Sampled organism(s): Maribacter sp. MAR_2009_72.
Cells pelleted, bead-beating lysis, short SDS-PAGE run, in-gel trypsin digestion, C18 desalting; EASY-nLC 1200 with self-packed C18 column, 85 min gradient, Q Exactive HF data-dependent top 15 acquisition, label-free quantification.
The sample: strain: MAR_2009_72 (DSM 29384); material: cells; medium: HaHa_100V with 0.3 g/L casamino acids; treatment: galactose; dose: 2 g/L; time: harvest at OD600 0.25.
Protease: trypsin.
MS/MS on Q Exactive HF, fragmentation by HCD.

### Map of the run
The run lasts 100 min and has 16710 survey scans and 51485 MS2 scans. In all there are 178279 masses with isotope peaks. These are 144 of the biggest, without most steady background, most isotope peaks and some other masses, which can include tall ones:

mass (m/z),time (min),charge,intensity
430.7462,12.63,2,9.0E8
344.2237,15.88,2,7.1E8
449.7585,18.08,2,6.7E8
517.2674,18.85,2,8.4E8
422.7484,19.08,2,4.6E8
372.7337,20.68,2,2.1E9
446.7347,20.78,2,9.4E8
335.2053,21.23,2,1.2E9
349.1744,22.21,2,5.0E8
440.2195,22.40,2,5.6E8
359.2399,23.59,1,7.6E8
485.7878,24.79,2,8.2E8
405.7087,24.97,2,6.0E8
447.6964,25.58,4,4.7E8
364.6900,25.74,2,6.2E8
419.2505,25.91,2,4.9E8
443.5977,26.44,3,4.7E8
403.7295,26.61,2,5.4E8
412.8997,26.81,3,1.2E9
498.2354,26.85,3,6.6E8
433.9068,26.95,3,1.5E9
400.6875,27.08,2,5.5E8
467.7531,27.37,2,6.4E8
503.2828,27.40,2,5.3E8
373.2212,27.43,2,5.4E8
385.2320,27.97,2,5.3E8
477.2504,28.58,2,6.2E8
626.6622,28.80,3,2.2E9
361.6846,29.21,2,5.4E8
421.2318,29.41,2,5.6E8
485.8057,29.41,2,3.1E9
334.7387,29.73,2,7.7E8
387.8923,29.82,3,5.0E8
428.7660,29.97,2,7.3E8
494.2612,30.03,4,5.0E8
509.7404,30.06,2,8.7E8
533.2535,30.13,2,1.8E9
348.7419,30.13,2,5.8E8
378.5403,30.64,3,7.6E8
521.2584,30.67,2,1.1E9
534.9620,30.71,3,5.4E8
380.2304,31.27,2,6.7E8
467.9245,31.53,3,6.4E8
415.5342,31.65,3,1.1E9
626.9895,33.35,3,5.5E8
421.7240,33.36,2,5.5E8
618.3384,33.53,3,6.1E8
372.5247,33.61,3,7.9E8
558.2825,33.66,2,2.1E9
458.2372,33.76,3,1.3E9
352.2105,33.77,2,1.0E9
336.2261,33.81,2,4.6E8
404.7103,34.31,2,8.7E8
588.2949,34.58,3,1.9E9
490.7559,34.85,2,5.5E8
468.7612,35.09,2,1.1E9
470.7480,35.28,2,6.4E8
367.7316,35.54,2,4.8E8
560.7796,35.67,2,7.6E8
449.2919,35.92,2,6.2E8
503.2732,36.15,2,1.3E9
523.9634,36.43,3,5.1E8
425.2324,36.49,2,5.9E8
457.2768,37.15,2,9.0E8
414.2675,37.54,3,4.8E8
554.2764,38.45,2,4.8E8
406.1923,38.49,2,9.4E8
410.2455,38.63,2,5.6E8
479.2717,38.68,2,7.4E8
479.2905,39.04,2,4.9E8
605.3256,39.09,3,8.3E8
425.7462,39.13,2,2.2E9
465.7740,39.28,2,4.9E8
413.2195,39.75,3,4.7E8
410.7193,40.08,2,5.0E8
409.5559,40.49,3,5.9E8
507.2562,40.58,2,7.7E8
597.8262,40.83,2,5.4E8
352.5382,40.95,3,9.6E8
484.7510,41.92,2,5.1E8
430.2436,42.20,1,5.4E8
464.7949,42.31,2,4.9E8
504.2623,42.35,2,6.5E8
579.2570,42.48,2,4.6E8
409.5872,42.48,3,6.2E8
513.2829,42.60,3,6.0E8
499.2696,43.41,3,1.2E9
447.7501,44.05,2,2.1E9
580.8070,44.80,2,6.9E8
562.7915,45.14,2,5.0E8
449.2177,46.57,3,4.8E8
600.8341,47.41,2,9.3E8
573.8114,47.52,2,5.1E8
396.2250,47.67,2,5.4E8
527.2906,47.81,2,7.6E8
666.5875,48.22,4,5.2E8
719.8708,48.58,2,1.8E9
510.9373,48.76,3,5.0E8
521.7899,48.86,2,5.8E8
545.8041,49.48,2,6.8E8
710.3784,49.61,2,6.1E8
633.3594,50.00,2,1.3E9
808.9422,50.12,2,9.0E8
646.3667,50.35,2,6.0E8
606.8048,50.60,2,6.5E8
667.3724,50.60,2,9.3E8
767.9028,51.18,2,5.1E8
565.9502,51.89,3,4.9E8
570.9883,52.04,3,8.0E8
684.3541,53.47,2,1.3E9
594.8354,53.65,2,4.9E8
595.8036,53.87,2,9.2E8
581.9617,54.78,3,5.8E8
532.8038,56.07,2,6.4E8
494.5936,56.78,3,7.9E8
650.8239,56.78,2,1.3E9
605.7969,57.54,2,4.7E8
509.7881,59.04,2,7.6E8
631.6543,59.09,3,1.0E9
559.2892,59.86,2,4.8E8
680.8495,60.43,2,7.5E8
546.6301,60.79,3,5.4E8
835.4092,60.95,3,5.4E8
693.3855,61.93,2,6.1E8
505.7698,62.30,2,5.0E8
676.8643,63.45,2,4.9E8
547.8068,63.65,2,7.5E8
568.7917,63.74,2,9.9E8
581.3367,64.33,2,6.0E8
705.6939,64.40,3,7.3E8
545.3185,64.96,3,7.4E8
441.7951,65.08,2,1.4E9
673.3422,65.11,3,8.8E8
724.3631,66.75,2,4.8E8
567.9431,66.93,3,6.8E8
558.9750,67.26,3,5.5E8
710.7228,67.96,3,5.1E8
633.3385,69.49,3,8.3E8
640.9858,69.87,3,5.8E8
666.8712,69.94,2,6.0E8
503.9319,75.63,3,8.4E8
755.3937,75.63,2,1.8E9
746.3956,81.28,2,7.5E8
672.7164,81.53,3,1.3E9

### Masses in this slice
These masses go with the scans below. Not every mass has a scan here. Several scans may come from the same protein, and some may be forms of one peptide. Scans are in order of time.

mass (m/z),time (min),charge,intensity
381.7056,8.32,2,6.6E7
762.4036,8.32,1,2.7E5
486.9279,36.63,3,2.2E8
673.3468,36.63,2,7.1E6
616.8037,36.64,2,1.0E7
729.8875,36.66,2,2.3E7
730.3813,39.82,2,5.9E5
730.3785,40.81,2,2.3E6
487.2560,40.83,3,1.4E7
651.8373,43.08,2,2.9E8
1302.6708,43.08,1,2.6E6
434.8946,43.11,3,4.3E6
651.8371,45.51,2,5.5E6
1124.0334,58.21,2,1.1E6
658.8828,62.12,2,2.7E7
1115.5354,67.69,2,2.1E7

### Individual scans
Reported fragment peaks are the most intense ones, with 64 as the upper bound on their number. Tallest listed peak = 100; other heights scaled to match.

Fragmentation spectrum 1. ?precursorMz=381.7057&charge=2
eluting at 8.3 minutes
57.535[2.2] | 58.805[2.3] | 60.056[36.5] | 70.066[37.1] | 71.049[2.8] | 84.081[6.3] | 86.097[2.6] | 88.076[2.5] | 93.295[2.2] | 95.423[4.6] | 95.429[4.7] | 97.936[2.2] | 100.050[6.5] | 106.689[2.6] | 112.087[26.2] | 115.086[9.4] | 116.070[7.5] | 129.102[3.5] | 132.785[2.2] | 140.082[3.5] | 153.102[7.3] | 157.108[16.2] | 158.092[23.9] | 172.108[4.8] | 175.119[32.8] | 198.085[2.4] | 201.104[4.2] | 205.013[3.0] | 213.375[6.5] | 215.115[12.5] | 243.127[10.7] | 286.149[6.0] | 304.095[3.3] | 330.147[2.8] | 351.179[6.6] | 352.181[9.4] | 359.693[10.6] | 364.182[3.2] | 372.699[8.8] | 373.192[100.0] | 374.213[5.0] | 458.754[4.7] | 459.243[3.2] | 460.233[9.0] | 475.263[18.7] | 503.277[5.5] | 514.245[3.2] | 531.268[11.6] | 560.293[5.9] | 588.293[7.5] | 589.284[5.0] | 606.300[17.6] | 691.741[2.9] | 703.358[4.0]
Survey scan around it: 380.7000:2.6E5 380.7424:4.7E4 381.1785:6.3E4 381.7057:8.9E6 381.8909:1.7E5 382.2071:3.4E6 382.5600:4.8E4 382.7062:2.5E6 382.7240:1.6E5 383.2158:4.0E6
Identified fragments: [(112.087, "imm R-NH3"), (157.108, "y(1)-H2O"), (158.092, "y(1)-NH3"), (175.119, "y(1)"), (215.115, "y(2)-NH3"), (286.149, "y(3)-NH3"), (372.699, "parent-H2O++"), (373.192, "parent-NH3++"), (374.213, "y(4)"), (460.233, "b(4)"), (475.263, "y(5)"), (503.277, "a(5)"), (514.245, "b(5)-NH3"), (531.268, "b(5)"), (560.293, "a(6)"), (588.293, "b(6)"), (589.284, "y(6)-NH3"), (606.300, "y(6)")]
Top candidate: RMTAAGR, confident

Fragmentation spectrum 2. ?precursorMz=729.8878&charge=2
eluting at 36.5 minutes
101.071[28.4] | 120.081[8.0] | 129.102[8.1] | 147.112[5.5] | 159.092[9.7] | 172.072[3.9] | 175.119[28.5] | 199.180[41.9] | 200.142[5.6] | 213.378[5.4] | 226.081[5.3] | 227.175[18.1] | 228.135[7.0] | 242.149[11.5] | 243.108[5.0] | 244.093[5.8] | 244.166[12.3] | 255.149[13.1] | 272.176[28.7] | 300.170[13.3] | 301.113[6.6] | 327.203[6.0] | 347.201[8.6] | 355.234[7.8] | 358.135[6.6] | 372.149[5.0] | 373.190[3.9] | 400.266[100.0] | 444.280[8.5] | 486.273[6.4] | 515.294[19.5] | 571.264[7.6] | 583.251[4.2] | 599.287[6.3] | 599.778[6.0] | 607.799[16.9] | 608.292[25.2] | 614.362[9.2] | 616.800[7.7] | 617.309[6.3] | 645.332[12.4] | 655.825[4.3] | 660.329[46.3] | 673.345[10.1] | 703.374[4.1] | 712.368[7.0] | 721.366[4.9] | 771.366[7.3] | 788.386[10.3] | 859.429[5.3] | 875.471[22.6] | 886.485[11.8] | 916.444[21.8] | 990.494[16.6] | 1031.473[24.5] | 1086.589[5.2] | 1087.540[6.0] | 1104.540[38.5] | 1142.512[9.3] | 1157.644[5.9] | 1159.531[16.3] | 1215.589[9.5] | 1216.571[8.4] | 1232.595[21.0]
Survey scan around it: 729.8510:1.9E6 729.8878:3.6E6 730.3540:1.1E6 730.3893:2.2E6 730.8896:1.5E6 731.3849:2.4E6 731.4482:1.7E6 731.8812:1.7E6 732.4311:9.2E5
Identified fragments: [(101.071, "imm Q"), (120.081, "imm F"), (175.119, "y(1)"), (199.180, "a(2)"), (227.175, "b(2)"), (242.149, "internal LQ"), (243.108, "internal QN"), (355.234, "b(3)"), (358.135, "internal QND"), (400.266, "y(3)"), (515.294, "y(4)"), (607.799, "y(10)-H2O++"), (608.292, "y(10)-NH3++"), (614.362, "y(5)"), (616.800, "y(10)++"), (673.345, "y(11)++"), (875.471, "y(7)"), (990.494, "y(8)"), (1104.540, "y(9)"), (1232.595, "y(10)")]
Top candidate: ILQNDFNVDPKR, confident

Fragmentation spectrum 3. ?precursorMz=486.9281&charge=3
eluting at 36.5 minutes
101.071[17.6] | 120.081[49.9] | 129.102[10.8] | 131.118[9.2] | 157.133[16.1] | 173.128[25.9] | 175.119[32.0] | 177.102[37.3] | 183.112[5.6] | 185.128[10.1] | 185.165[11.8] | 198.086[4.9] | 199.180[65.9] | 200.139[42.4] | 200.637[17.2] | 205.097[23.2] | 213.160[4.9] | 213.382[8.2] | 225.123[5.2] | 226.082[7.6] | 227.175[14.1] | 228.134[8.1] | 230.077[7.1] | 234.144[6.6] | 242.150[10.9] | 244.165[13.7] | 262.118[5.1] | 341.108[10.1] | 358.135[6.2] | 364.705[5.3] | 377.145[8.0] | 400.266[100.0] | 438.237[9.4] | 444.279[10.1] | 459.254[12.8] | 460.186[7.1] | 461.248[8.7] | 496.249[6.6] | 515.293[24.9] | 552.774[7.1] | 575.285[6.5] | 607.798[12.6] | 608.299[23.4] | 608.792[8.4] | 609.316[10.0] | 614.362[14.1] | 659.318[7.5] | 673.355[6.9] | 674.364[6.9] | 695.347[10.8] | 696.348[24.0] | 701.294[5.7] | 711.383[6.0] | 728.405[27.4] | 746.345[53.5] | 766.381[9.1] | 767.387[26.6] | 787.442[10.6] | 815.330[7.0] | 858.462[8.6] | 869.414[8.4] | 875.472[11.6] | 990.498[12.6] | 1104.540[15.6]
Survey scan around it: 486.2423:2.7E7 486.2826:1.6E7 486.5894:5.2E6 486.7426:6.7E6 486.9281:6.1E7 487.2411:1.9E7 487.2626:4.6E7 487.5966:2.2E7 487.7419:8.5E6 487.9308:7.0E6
The same neutral mass as scan 2, in a different charge state and at about the same time. Recurring here: that scan's b(2), y(1), y(3), y(4), y(5), y(7), y(8) and y(9).
Identified fragments: [(101.071, "imm Q"), (120.081, "imm F"), (175.119, "y(1)"), (199.180, "a(2)"), (200.637, "y(3)++"), (227.175, "b(2)"), (230.077, "internal ND"), (242.150, "internal LQ"), (262.118, "internal FN"), (358.135, "internal QND"), (364.705, "y(6)++"), (377.145, "internal NDF"), (400.266, "y(3)"), (438.237, "y(7)++"), (515.293, "y(4)"), (552.774, "y(9)++"), (607.798, "y(10)-H2O++"), (614.362, "y(5)"), (711.383, "y(6)-NH3"), (728.405, "y(6)"), (875.472, "y(7)"), (990.498, "y(8)"), (1104.540, "y(9)")]
Top candidate: ILQNDFNVDPKR, confident

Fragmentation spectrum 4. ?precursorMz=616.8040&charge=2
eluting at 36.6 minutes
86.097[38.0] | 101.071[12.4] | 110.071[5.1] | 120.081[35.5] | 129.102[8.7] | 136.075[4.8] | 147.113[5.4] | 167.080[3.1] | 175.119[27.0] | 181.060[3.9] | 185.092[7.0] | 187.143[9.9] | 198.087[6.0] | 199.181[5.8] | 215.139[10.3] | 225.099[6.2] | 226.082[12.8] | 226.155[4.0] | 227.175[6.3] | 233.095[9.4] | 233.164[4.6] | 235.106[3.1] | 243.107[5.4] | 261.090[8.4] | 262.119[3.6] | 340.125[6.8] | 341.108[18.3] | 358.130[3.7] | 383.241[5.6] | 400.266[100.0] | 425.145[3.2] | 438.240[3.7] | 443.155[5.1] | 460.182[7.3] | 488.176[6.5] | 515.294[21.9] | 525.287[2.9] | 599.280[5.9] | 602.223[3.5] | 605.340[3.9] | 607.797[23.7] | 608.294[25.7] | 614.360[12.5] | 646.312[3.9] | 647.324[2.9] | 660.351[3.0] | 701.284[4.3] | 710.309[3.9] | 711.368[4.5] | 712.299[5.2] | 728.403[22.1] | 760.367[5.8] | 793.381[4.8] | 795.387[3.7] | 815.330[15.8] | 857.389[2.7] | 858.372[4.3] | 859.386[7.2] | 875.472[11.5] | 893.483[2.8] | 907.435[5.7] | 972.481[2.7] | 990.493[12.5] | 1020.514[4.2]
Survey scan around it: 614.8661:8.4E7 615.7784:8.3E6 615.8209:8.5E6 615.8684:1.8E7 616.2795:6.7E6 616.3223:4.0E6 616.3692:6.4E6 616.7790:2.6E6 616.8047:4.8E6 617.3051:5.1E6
Against scan 2, this peptide measures about 226.17 Da lighter. The two peak together, so the shorter may have broken off the longer in the ion source. Shared peaks include scan 2's y(1), y(3), y(4), y(5), y(7) and y(8).
Identified fragments: [(101.071, "a(1)"), (120.081, "imm F"), (175.119, "y(1)"), (225.099, "b(2)-H2O"), (226.082, "b(2)-NH3"), (226.155, "internal PK"), (243.107, "b(2)"), (262.119, "internal FN"), (340.125, "b(3)-H2O"), (341.108, "b(3)-NH3"), (383.241, "y(3)-NH3"), (400.266, "y(3)"), (438.240, "y(7)++"), (488.176, "b(4)-NH3"), (515.294, "y(4)"), (602.223, "b(5)-NH3"), (607.797, "parent-H2O++"), (608.294, "parent-NH3++"), (614.360, "y(5)"), (701.284, "b(6)-NH3"), (728.403, "y(6)"), (815.330, "b(7)-H2O"), (875.472, "y(7)"), (972.481, "y(8)-H2O"), (990.493, "y(8)")]
Top candidate: QNDFNVDPKR, confident

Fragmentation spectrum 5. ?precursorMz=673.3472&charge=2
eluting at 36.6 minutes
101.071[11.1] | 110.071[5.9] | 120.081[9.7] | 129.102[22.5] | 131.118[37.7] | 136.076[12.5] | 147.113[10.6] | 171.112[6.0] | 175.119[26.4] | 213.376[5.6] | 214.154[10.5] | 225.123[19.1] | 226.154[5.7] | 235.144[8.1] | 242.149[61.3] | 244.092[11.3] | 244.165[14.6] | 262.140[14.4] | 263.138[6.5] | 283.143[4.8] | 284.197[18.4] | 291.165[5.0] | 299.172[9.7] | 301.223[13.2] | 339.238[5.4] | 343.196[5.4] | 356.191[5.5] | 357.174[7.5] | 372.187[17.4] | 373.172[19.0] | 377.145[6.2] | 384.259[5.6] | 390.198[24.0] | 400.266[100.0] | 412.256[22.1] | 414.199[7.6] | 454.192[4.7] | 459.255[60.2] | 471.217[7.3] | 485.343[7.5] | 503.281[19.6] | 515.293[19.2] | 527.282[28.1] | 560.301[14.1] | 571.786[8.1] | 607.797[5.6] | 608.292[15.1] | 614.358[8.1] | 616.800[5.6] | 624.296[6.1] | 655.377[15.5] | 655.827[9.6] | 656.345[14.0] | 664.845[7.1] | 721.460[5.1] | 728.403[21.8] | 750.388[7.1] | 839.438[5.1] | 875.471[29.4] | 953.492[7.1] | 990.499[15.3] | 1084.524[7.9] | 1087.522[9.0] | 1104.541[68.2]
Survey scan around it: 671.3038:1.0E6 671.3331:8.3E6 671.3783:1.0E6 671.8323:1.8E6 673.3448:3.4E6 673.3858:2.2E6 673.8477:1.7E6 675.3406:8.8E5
Relative to scan 2, this peptide measures about 113.08 Da lighter. The two peak together, so the shorter may have broken off the longer in the ion source. Recurring here: that scan's y(1), y(3), y(4), y(5), y(7), y(8), y(9) and y(10)++. Shifted by that mass: scan 2's b(3) to 242.149 (b(2) here).
Identified fragments: [(101.071, "imm Q"), (120.081, "imm F"), (175.119, "y(1)"), (214.154, "a(2)"), (225.123, "b(2)-NH3"), (226.154, "internal PK"), (242.149, "b(2)"), (299.172, "y(5)-NH3++"), (356.191, "b(3)"), (377.145, "internal NDF"), (400.266, "y(3)"), (454.192, "b(4)-NH3"), (471.217, "b(4)"), (515.293, "y(4)"), (607.797, "y(10)-H2O++"), (608.292, "y(10)-NH3++"), (614.358, "y(5)"), (616.800, "y(10)++"), (728.403, "y(6)"), (875.471, "y(7)"), (990.499, "y(8)"), (1087.522, "y(9)-NH3"), (1104.541, "y(9)")]
Top candidate: LQNDFNVDPKR, confident

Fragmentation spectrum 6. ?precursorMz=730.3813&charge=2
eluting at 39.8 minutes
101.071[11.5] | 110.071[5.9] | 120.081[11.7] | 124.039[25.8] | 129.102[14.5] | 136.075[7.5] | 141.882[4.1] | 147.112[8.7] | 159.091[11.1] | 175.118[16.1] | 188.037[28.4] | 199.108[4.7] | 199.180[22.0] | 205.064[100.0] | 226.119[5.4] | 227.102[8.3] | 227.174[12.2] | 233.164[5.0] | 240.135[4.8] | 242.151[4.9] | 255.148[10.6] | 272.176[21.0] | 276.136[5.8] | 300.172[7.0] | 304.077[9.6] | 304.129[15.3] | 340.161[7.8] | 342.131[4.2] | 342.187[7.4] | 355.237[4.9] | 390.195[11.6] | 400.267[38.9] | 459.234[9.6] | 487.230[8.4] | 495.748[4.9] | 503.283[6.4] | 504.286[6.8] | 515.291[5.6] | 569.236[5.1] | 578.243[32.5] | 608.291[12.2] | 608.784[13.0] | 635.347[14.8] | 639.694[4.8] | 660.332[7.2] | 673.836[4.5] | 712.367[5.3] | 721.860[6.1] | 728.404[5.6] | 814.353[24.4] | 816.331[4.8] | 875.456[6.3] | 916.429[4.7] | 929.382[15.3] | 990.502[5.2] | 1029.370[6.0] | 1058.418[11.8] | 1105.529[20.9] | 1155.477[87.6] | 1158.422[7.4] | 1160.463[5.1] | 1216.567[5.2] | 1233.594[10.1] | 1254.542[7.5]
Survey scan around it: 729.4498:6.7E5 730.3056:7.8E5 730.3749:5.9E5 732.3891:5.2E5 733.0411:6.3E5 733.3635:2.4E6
Against scan 3, the neutral mass is about 0.99 Da heavier. The peaks in common include that scan's b(2), y(1), y(3), y(4), y(6) and y(8). Moved by the same mass: scan 3's y(9) to 1105.529.
Identified fragments: [(101.071, "imm Q"), (120.081, "imm F"), (175.118, "y(1)"), (199.180, "a(2)"), (227.174, "b(2)"), (355.237, "b(3)"), (400.267, "y(3)"), (495.748, "y(8)++"), (515.291, "y(4)"), (608.291, "y(10)-H2O++"), (608.784, "y(10)-NH3++"), (673.836, "y(11)++"), (721.860, "parent-NH3++"), (728.404, "y(6)"), (990.502, "y(8)"), (1105.529, "y(9)"), (1216.567, "y(10)-NH3"), (1233.594, "y(10)")]
Top candidate: ILQN[+0.9840]DFNVDPKR, confident

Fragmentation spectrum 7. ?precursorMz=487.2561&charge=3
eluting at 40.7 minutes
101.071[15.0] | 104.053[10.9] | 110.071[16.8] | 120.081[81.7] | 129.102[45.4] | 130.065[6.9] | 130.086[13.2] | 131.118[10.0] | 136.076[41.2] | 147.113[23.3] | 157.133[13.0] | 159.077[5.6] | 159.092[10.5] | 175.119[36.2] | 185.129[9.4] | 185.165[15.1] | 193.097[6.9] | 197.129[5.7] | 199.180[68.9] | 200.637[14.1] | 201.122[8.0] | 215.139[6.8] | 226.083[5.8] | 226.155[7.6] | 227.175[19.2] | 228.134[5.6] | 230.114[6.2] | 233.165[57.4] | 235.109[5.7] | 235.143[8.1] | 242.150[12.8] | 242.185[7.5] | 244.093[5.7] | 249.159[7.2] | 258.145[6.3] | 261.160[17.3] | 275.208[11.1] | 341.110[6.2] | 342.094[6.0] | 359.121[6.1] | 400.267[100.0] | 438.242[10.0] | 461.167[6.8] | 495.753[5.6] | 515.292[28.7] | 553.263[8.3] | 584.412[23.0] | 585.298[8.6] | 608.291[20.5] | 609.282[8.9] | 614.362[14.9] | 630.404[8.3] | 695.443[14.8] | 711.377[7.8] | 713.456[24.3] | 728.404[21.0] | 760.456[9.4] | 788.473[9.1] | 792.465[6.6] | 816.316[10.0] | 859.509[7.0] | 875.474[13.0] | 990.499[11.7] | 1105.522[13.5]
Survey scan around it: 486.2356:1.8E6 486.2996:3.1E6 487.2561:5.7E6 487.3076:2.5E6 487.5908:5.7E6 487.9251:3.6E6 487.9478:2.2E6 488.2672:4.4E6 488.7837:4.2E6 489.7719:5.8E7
Same neutral mass as scan 6, in a different charge state. Shared peaks include that scan's b(2), y(1), y(3), y(4), y(6), y(8), y(8)++ and y(9).
Identified fragments: [(101.071, "imm Q"), (120.081, "imm F"), (175.119, "y(1)"), (199.180, "a(2)"), (200.637, "y(3)++"), (226.155, "internal PK"), (227.175, "b(2)"), (242.150, "internal LQ"), (244.093, "internal QN[+0.9840]"), (359.121, "internal QN[+0.9840]D"), (400.267, "y(3)"), (438.242, "y(7)++"), (495.753, "y(8)++"), (515.292, "y(4)"), (553.263, "y(9)++"), (608.291, "y(10)-H2O++"), (614.362, "y(5)"), (711.377, "y(6)-NH3"), (728.404, "y(6)"), (875.474, "y(7)"), (990.499, "y(8)"), (1105.522, "y(9)")]
Top candidate: ILQN[+0.9840]DFNVDPKR, confident

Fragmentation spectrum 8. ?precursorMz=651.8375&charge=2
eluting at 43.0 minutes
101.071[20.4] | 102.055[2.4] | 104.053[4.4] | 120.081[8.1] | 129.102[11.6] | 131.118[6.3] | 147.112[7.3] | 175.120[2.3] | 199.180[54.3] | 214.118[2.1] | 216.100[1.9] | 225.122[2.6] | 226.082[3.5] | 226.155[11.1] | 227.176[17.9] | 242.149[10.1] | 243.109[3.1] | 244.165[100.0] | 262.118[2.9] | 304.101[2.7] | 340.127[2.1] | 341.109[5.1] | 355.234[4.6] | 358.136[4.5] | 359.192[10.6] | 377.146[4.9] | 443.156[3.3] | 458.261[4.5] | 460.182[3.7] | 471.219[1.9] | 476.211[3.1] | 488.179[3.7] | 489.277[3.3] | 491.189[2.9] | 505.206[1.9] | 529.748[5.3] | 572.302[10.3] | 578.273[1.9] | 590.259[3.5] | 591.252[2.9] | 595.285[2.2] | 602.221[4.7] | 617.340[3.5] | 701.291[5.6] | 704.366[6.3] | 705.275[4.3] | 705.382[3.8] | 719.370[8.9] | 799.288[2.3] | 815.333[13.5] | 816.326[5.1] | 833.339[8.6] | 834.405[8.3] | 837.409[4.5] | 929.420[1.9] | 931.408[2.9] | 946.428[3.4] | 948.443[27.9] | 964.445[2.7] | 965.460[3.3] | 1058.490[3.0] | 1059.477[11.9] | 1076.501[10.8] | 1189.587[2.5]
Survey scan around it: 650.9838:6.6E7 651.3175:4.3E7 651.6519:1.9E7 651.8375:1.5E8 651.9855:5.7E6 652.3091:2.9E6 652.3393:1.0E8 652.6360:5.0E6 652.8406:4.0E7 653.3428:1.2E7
Compared with scan 2, this peptide measures about 156.10 Da lighter. Recurring here: scan 2's b(2) and b(3). Moved by the same mass: that scan's y(3) to 244.165 (y(2) here), y(4) to 359.192 (y(3) here), y(5) to 458.261 (y(4) here), y(7) to 719.370 (y(6) here), y(8) to 834.405 (y(7) here).
Identified fragments: [(101.071, "imm Q"), (120.081, "imm F"), (129.102, "y(1)-H2O"), (147.112, "y(1)"), (199.180, "a(2)"), (214.118, "internal NV"), (226.155, "y(2)-H2O"), (227.176, "b(2)"), (242.149, "internal LQ"), (243.109, "internal QN"), (244.165, "y(2)"), (262.118, "internal FN"), (355.234, "b(3)"), (358.136, "internal QND"), (359.192, "y(3)"), (377.146, "internal NDF"), (458.261, "y(4)"), (471.219, "internal LQND"), (476.211, "internal DFNV"), (491.189, "internal NDFN"), (505.206, "internal QNDF"), (529.748, "y(9)-H2O++"), (572.302, "y(5)"), (719.370, "y(6)"), (834.405, "y(7)"), (931.408, "y(8)-NH3"), (948.443, "y(8)"), (1058.490, "y(9)-H2O"), (1059.477, "y(9)-NH3"), (1076.501, "y(9)"), (1189.587, "y(10)")]
Top candidate: ILQNDFNVDPK, confident
Likely co-fragmented peptide: ASNAGGVATSGLEMSQNSLR (3+, m/z 650.65): y(1) 175.120, y(4) 489.277, y(5) 617.340, y(6) 704.366, y(8) 964.445

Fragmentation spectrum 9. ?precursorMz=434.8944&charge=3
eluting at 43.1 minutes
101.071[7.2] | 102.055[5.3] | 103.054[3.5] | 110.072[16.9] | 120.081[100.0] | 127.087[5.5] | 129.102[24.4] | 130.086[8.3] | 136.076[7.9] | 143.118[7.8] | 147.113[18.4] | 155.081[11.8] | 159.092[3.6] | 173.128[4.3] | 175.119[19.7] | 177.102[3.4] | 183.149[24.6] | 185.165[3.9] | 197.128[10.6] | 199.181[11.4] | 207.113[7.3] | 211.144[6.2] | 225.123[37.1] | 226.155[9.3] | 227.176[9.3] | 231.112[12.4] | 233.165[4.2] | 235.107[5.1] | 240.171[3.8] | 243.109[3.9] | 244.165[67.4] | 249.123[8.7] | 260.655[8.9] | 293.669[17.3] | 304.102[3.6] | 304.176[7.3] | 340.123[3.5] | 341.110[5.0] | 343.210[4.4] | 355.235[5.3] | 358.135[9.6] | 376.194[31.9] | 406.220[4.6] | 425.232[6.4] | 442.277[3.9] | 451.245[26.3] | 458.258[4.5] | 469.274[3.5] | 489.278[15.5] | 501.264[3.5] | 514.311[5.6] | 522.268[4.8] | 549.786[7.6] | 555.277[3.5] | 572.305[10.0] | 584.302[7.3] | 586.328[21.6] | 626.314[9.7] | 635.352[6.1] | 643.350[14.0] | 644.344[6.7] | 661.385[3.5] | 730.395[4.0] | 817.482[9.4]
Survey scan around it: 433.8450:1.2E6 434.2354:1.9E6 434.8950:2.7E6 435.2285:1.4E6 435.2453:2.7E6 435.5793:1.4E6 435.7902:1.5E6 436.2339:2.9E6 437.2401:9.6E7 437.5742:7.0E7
The same neutral mass as scan 8, in a different charge state and at about the same time. The peaks in common include that scan's b(2), b(3), y(1), y(2), y(4) and y(5).
Identified fragments: [(101.071, "imm Q"), (120.081, "imm F"), (129.102, "y(1)-H2O"), (130.086, "y(1)-NH3"), (147.113, "y(1)"), (199.181, "a(2)"), (226.155, "y(2)-H2O"), (227.176, "b(2)"), (244.165, "y(2)"), (355.235, "b(3)"), (358.135, "internal QND"), (458.258, "y(4)"), (469.274, "b(4)"), (555.277, "y(5)-NH3"), (572.305, "y(5)"), (584.302, "b(5)")]
Top candidate: ILQNDFNVDPK, confident

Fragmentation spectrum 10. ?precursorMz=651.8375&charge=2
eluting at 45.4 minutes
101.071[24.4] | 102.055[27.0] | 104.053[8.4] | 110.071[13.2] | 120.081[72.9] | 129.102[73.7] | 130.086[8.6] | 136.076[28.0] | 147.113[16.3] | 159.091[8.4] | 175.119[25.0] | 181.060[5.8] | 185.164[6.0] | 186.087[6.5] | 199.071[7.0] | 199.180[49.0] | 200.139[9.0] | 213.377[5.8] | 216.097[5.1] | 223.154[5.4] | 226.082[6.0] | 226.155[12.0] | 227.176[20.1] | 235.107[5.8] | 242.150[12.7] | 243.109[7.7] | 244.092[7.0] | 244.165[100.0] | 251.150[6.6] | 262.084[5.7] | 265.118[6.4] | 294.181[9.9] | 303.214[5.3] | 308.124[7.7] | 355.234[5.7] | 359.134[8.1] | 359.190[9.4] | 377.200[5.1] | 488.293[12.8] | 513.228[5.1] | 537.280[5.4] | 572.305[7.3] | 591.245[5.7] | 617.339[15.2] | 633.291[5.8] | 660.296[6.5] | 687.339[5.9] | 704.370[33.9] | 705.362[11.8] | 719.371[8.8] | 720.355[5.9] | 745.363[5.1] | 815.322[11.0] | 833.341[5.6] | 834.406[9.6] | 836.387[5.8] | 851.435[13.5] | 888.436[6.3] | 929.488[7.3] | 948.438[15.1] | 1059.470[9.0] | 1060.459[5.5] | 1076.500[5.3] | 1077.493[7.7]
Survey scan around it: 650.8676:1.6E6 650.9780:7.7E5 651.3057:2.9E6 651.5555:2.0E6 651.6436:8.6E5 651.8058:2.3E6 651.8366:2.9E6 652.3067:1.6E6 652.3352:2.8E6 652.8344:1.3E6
Same precursor as scan 8, but 2 min later. Recurring here: scan 8's y(1), y(2), y(3), y(5), y(6), y(7), y(8) and y(9).
Identified fragments: [(101.071, "imm Q"), (120.081, "imm F"), (129.102, "y(1)-H2O"), (130.086, "y(1)-NH3"), (147.113, "y(1)"), (199.180, "a(2)"), (226.155, "y(2)-H2O"), (227.176, "b(2)"), (244.165, "y(2)"), (355.234, "b(3)"), (359.190, "y(3)"), (572.305, "y(5)"), (719.371, "y(6)"), (834.406, "y(7)"), (948.438, "y(8)"), (1059.470, "y(9)-NH3"), (1076.500, "y(9)")]
Top candidate: ILQNDFNVDPK, confident

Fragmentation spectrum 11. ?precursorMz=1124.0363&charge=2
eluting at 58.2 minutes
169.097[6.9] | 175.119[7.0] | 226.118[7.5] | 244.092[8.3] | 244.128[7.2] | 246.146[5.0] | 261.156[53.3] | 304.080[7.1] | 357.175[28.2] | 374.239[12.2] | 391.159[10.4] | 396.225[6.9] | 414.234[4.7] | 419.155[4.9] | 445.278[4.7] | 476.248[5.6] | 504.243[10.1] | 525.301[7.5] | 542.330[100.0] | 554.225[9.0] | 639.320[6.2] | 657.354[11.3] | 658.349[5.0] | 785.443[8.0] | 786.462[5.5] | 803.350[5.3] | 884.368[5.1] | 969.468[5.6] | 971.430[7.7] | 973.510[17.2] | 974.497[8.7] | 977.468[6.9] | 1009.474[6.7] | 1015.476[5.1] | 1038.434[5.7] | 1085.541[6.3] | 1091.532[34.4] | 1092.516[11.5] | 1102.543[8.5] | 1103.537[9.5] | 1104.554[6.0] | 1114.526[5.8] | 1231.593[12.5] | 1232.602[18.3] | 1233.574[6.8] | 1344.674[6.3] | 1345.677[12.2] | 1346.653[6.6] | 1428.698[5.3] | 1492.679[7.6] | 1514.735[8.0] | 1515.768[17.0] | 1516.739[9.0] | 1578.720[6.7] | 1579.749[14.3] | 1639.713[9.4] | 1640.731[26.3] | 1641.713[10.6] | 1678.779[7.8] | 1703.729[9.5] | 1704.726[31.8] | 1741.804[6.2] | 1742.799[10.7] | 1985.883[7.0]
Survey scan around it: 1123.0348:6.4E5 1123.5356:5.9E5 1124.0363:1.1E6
Identified fragments: [(169.097, "internal PA"), (244.092, "internal DQ"), (244.128, "y(2)-NH3"), (261.156, "y(2)"), (357.175, "b(3)"), (374.239, "y(3)"), (391.159, "internal DQF"), (396.225, "internal PAIN"), (445.278, "y(4)"), (476.248, "a(4)"), (504.243, "b(4)"), (525.301, "y(5)-NH3"), (542.330, "y(5)"), (554.225, "internal DQFY"), (657.354, "y(6)"), (785.443, "y(7)"), (973.510, "y(9)"), (1085.541, "y(10)-NH3"), (1102.543, "y(10)"), (1103.537, "y(10) isotope"), (1114.526, "parent-NH3++"), (1231.593, "y(11)"), (1232.602, "y(11) isotope"), (1344.674, "y(12)"), (1345.677, "y(12) isotope"), (1578.720, "y(14)"), (1639.713, "b(14)-CH4SO"), (1703.729, "b(14)"), (1704.726, "b(14) isotope"), (1741.804, "y(15)"), (1742.799, "y(15) isotope")]
Top candidate: IDQFYSM[+15.9949]IEEGMKDPAINK as its M+2 isotope, confident

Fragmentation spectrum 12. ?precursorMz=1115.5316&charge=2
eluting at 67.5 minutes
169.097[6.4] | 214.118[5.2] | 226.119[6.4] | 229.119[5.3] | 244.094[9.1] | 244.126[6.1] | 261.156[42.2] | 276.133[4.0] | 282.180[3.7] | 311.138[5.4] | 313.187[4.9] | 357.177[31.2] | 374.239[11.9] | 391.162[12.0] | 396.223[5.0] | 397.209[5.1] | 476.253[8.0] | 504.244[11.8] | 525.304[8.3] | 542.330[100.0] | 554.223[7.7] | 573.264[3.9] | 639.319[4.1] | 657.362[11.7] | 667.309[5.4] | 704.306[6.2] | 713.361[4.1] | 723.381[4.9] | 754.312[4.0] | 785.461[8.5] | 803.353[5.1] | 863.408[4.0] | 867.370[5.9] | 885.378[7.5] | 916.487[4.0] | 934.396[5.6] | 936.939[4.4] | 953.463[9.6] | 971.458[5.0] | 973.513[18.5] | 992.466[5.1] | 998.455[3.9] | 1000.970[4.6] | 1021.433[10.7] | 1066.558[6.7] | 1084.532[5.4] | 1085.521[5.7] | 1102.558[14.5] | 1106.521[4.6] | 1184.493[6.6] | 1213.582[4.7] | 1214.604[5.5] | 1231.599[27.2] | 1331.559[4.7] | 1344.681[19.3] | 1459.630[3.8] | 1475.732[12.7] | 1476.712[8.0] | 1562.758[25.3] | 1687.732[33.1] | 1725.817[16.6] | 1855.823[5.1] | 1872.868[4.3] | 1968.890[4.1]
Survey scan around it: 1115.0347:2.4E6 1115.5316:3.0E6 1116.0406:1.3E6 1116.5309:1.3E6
Identified fragments: [(169.097, "internal PA"), (229.119, "b(2)"), (244.094, "internal DQ"), (244.126, "y(2)-NH3"), (261.156, "y(2)"), (276.133, "internal QF"), (282.180, "internal PAI"), (311.138, "internal FY"), (357.177, "b(3)"), (374.239, "y(3)"), (391.162, "internal DQF"), (396.223, "internal PAIN"), (397.209, "internal DPAI"), (476.253, "a(4)"), (504.244, "b(4)"), (525.304, "y(5)-NH3"), (542.330, "y(5)"), (554.223, "internal DQFY"), (657.362, "y(6)"), (667.309, "b(5)"), (785.461, "y(7)"), (863.408, "y(15)++"), (867.370, "b(7)-H2O"), (885.378, "b(7)"), (916.487, "y(8)"), (936.939, "y(16)++"), (973.513, "y(9)"), (992.466, "y(17)-NH3++"), (998.455, "b(8)"), (1000.970, "y(17)++"), (1084.532, "y(10)-H2O"), (1085.521, "y(10)-NH3"), (1102.558, "y(10)"), (1106.521, "parent-NH3++"), (1213.582, "y(11)-H2O"), (1231.599, "y(11)"), (1344.681, "y(12)"), (1475.732, "y(13)"), (1562.758, "y(14)"), (1687.732, "b(14)"), (1725.817, "y(15)"), (1855.823, "b(16)"), (1872.868, "y(16)"), (1968.890, "b(17)")]
Top candidate: IDQFYSMIEEGMKDPAINK as its M+1 isotope, confident

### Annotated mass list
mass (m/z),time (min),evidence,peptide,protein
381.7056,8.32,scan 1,RMTAAGR,Chemotaxis protein MotB (A0A1H4R5U2)
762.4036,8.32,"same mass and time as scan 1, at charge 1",RMTAAGR,Chemotaxis protein MotB (A0A1H4R5U2)
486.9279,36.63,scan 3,ILQNDFNVDPKR,Chemotaxis protein MotB (A0A1H4R5U2)
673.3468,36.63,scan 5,LQNDFNVDPKR,Chemotaxis protein MotB (A0A1H4R5U2)
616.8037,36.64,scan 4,QNDFNVDPKR,Chemotaxis protein MotB (A0A1H4R5U2)
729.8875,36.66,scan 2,ILQNDFNVDPKR,Chemotaxis protein MotB (A0A1H4R5U2)
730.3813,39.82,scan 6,ILQN[+0.9840]DFNVDPKR,Chemotaxis protein MotB (A0A1H4R5U2)
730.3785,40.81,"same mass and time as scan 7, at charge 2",ILQN[+0.9840]DFNVDPKR,Chemotaxis protein MotB (A0A1H4R5U2)
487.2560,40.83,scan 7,ILQN[+0.9840]DFNVDPKR,Chemotaxis protein MotB (A0A1H4R5U2)
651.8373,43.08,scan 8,ILQNDFNVDPK,Chemotaxis protein MotB (A0A1H4R5U2)
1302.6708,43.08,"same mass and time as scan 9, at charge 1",ILQNDFNVDPK,Chemotaxis protein MotB (A0A1H4R5U2)
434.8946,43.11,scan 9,ILQNDFNVDPK,Chemotaxis protein MotB (A0A1H4R5U2)
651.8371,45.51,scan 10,ILQNDFNVDPK,Chemotaxis protein MotB (A0A1H4R5U2)
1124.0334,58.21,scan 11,IDQFYSM[+15.9949]IEEGMKDPAINK as its M+2 isotope,Chemotaxis protein MotB (A0A1H4R5U2)
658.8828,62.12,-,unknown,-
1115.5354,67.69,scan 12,IDQFYSMIEEGMKDPAINK as its M+1 isotope,Chemotaxis protein MotB (A0A1H4R5U2)

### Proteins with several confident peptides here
- Scans 1, 2, 3, 4, 5, 6, 7, 8, 9, 10, 11 and 12: 6 peptides of Chemotaxis protein MotB (SAMN05192540_2766, A0A1H4R5U2, Maribacter dokdonensis). These scans cover residues 224-241 and 266-284 of its 284 residues.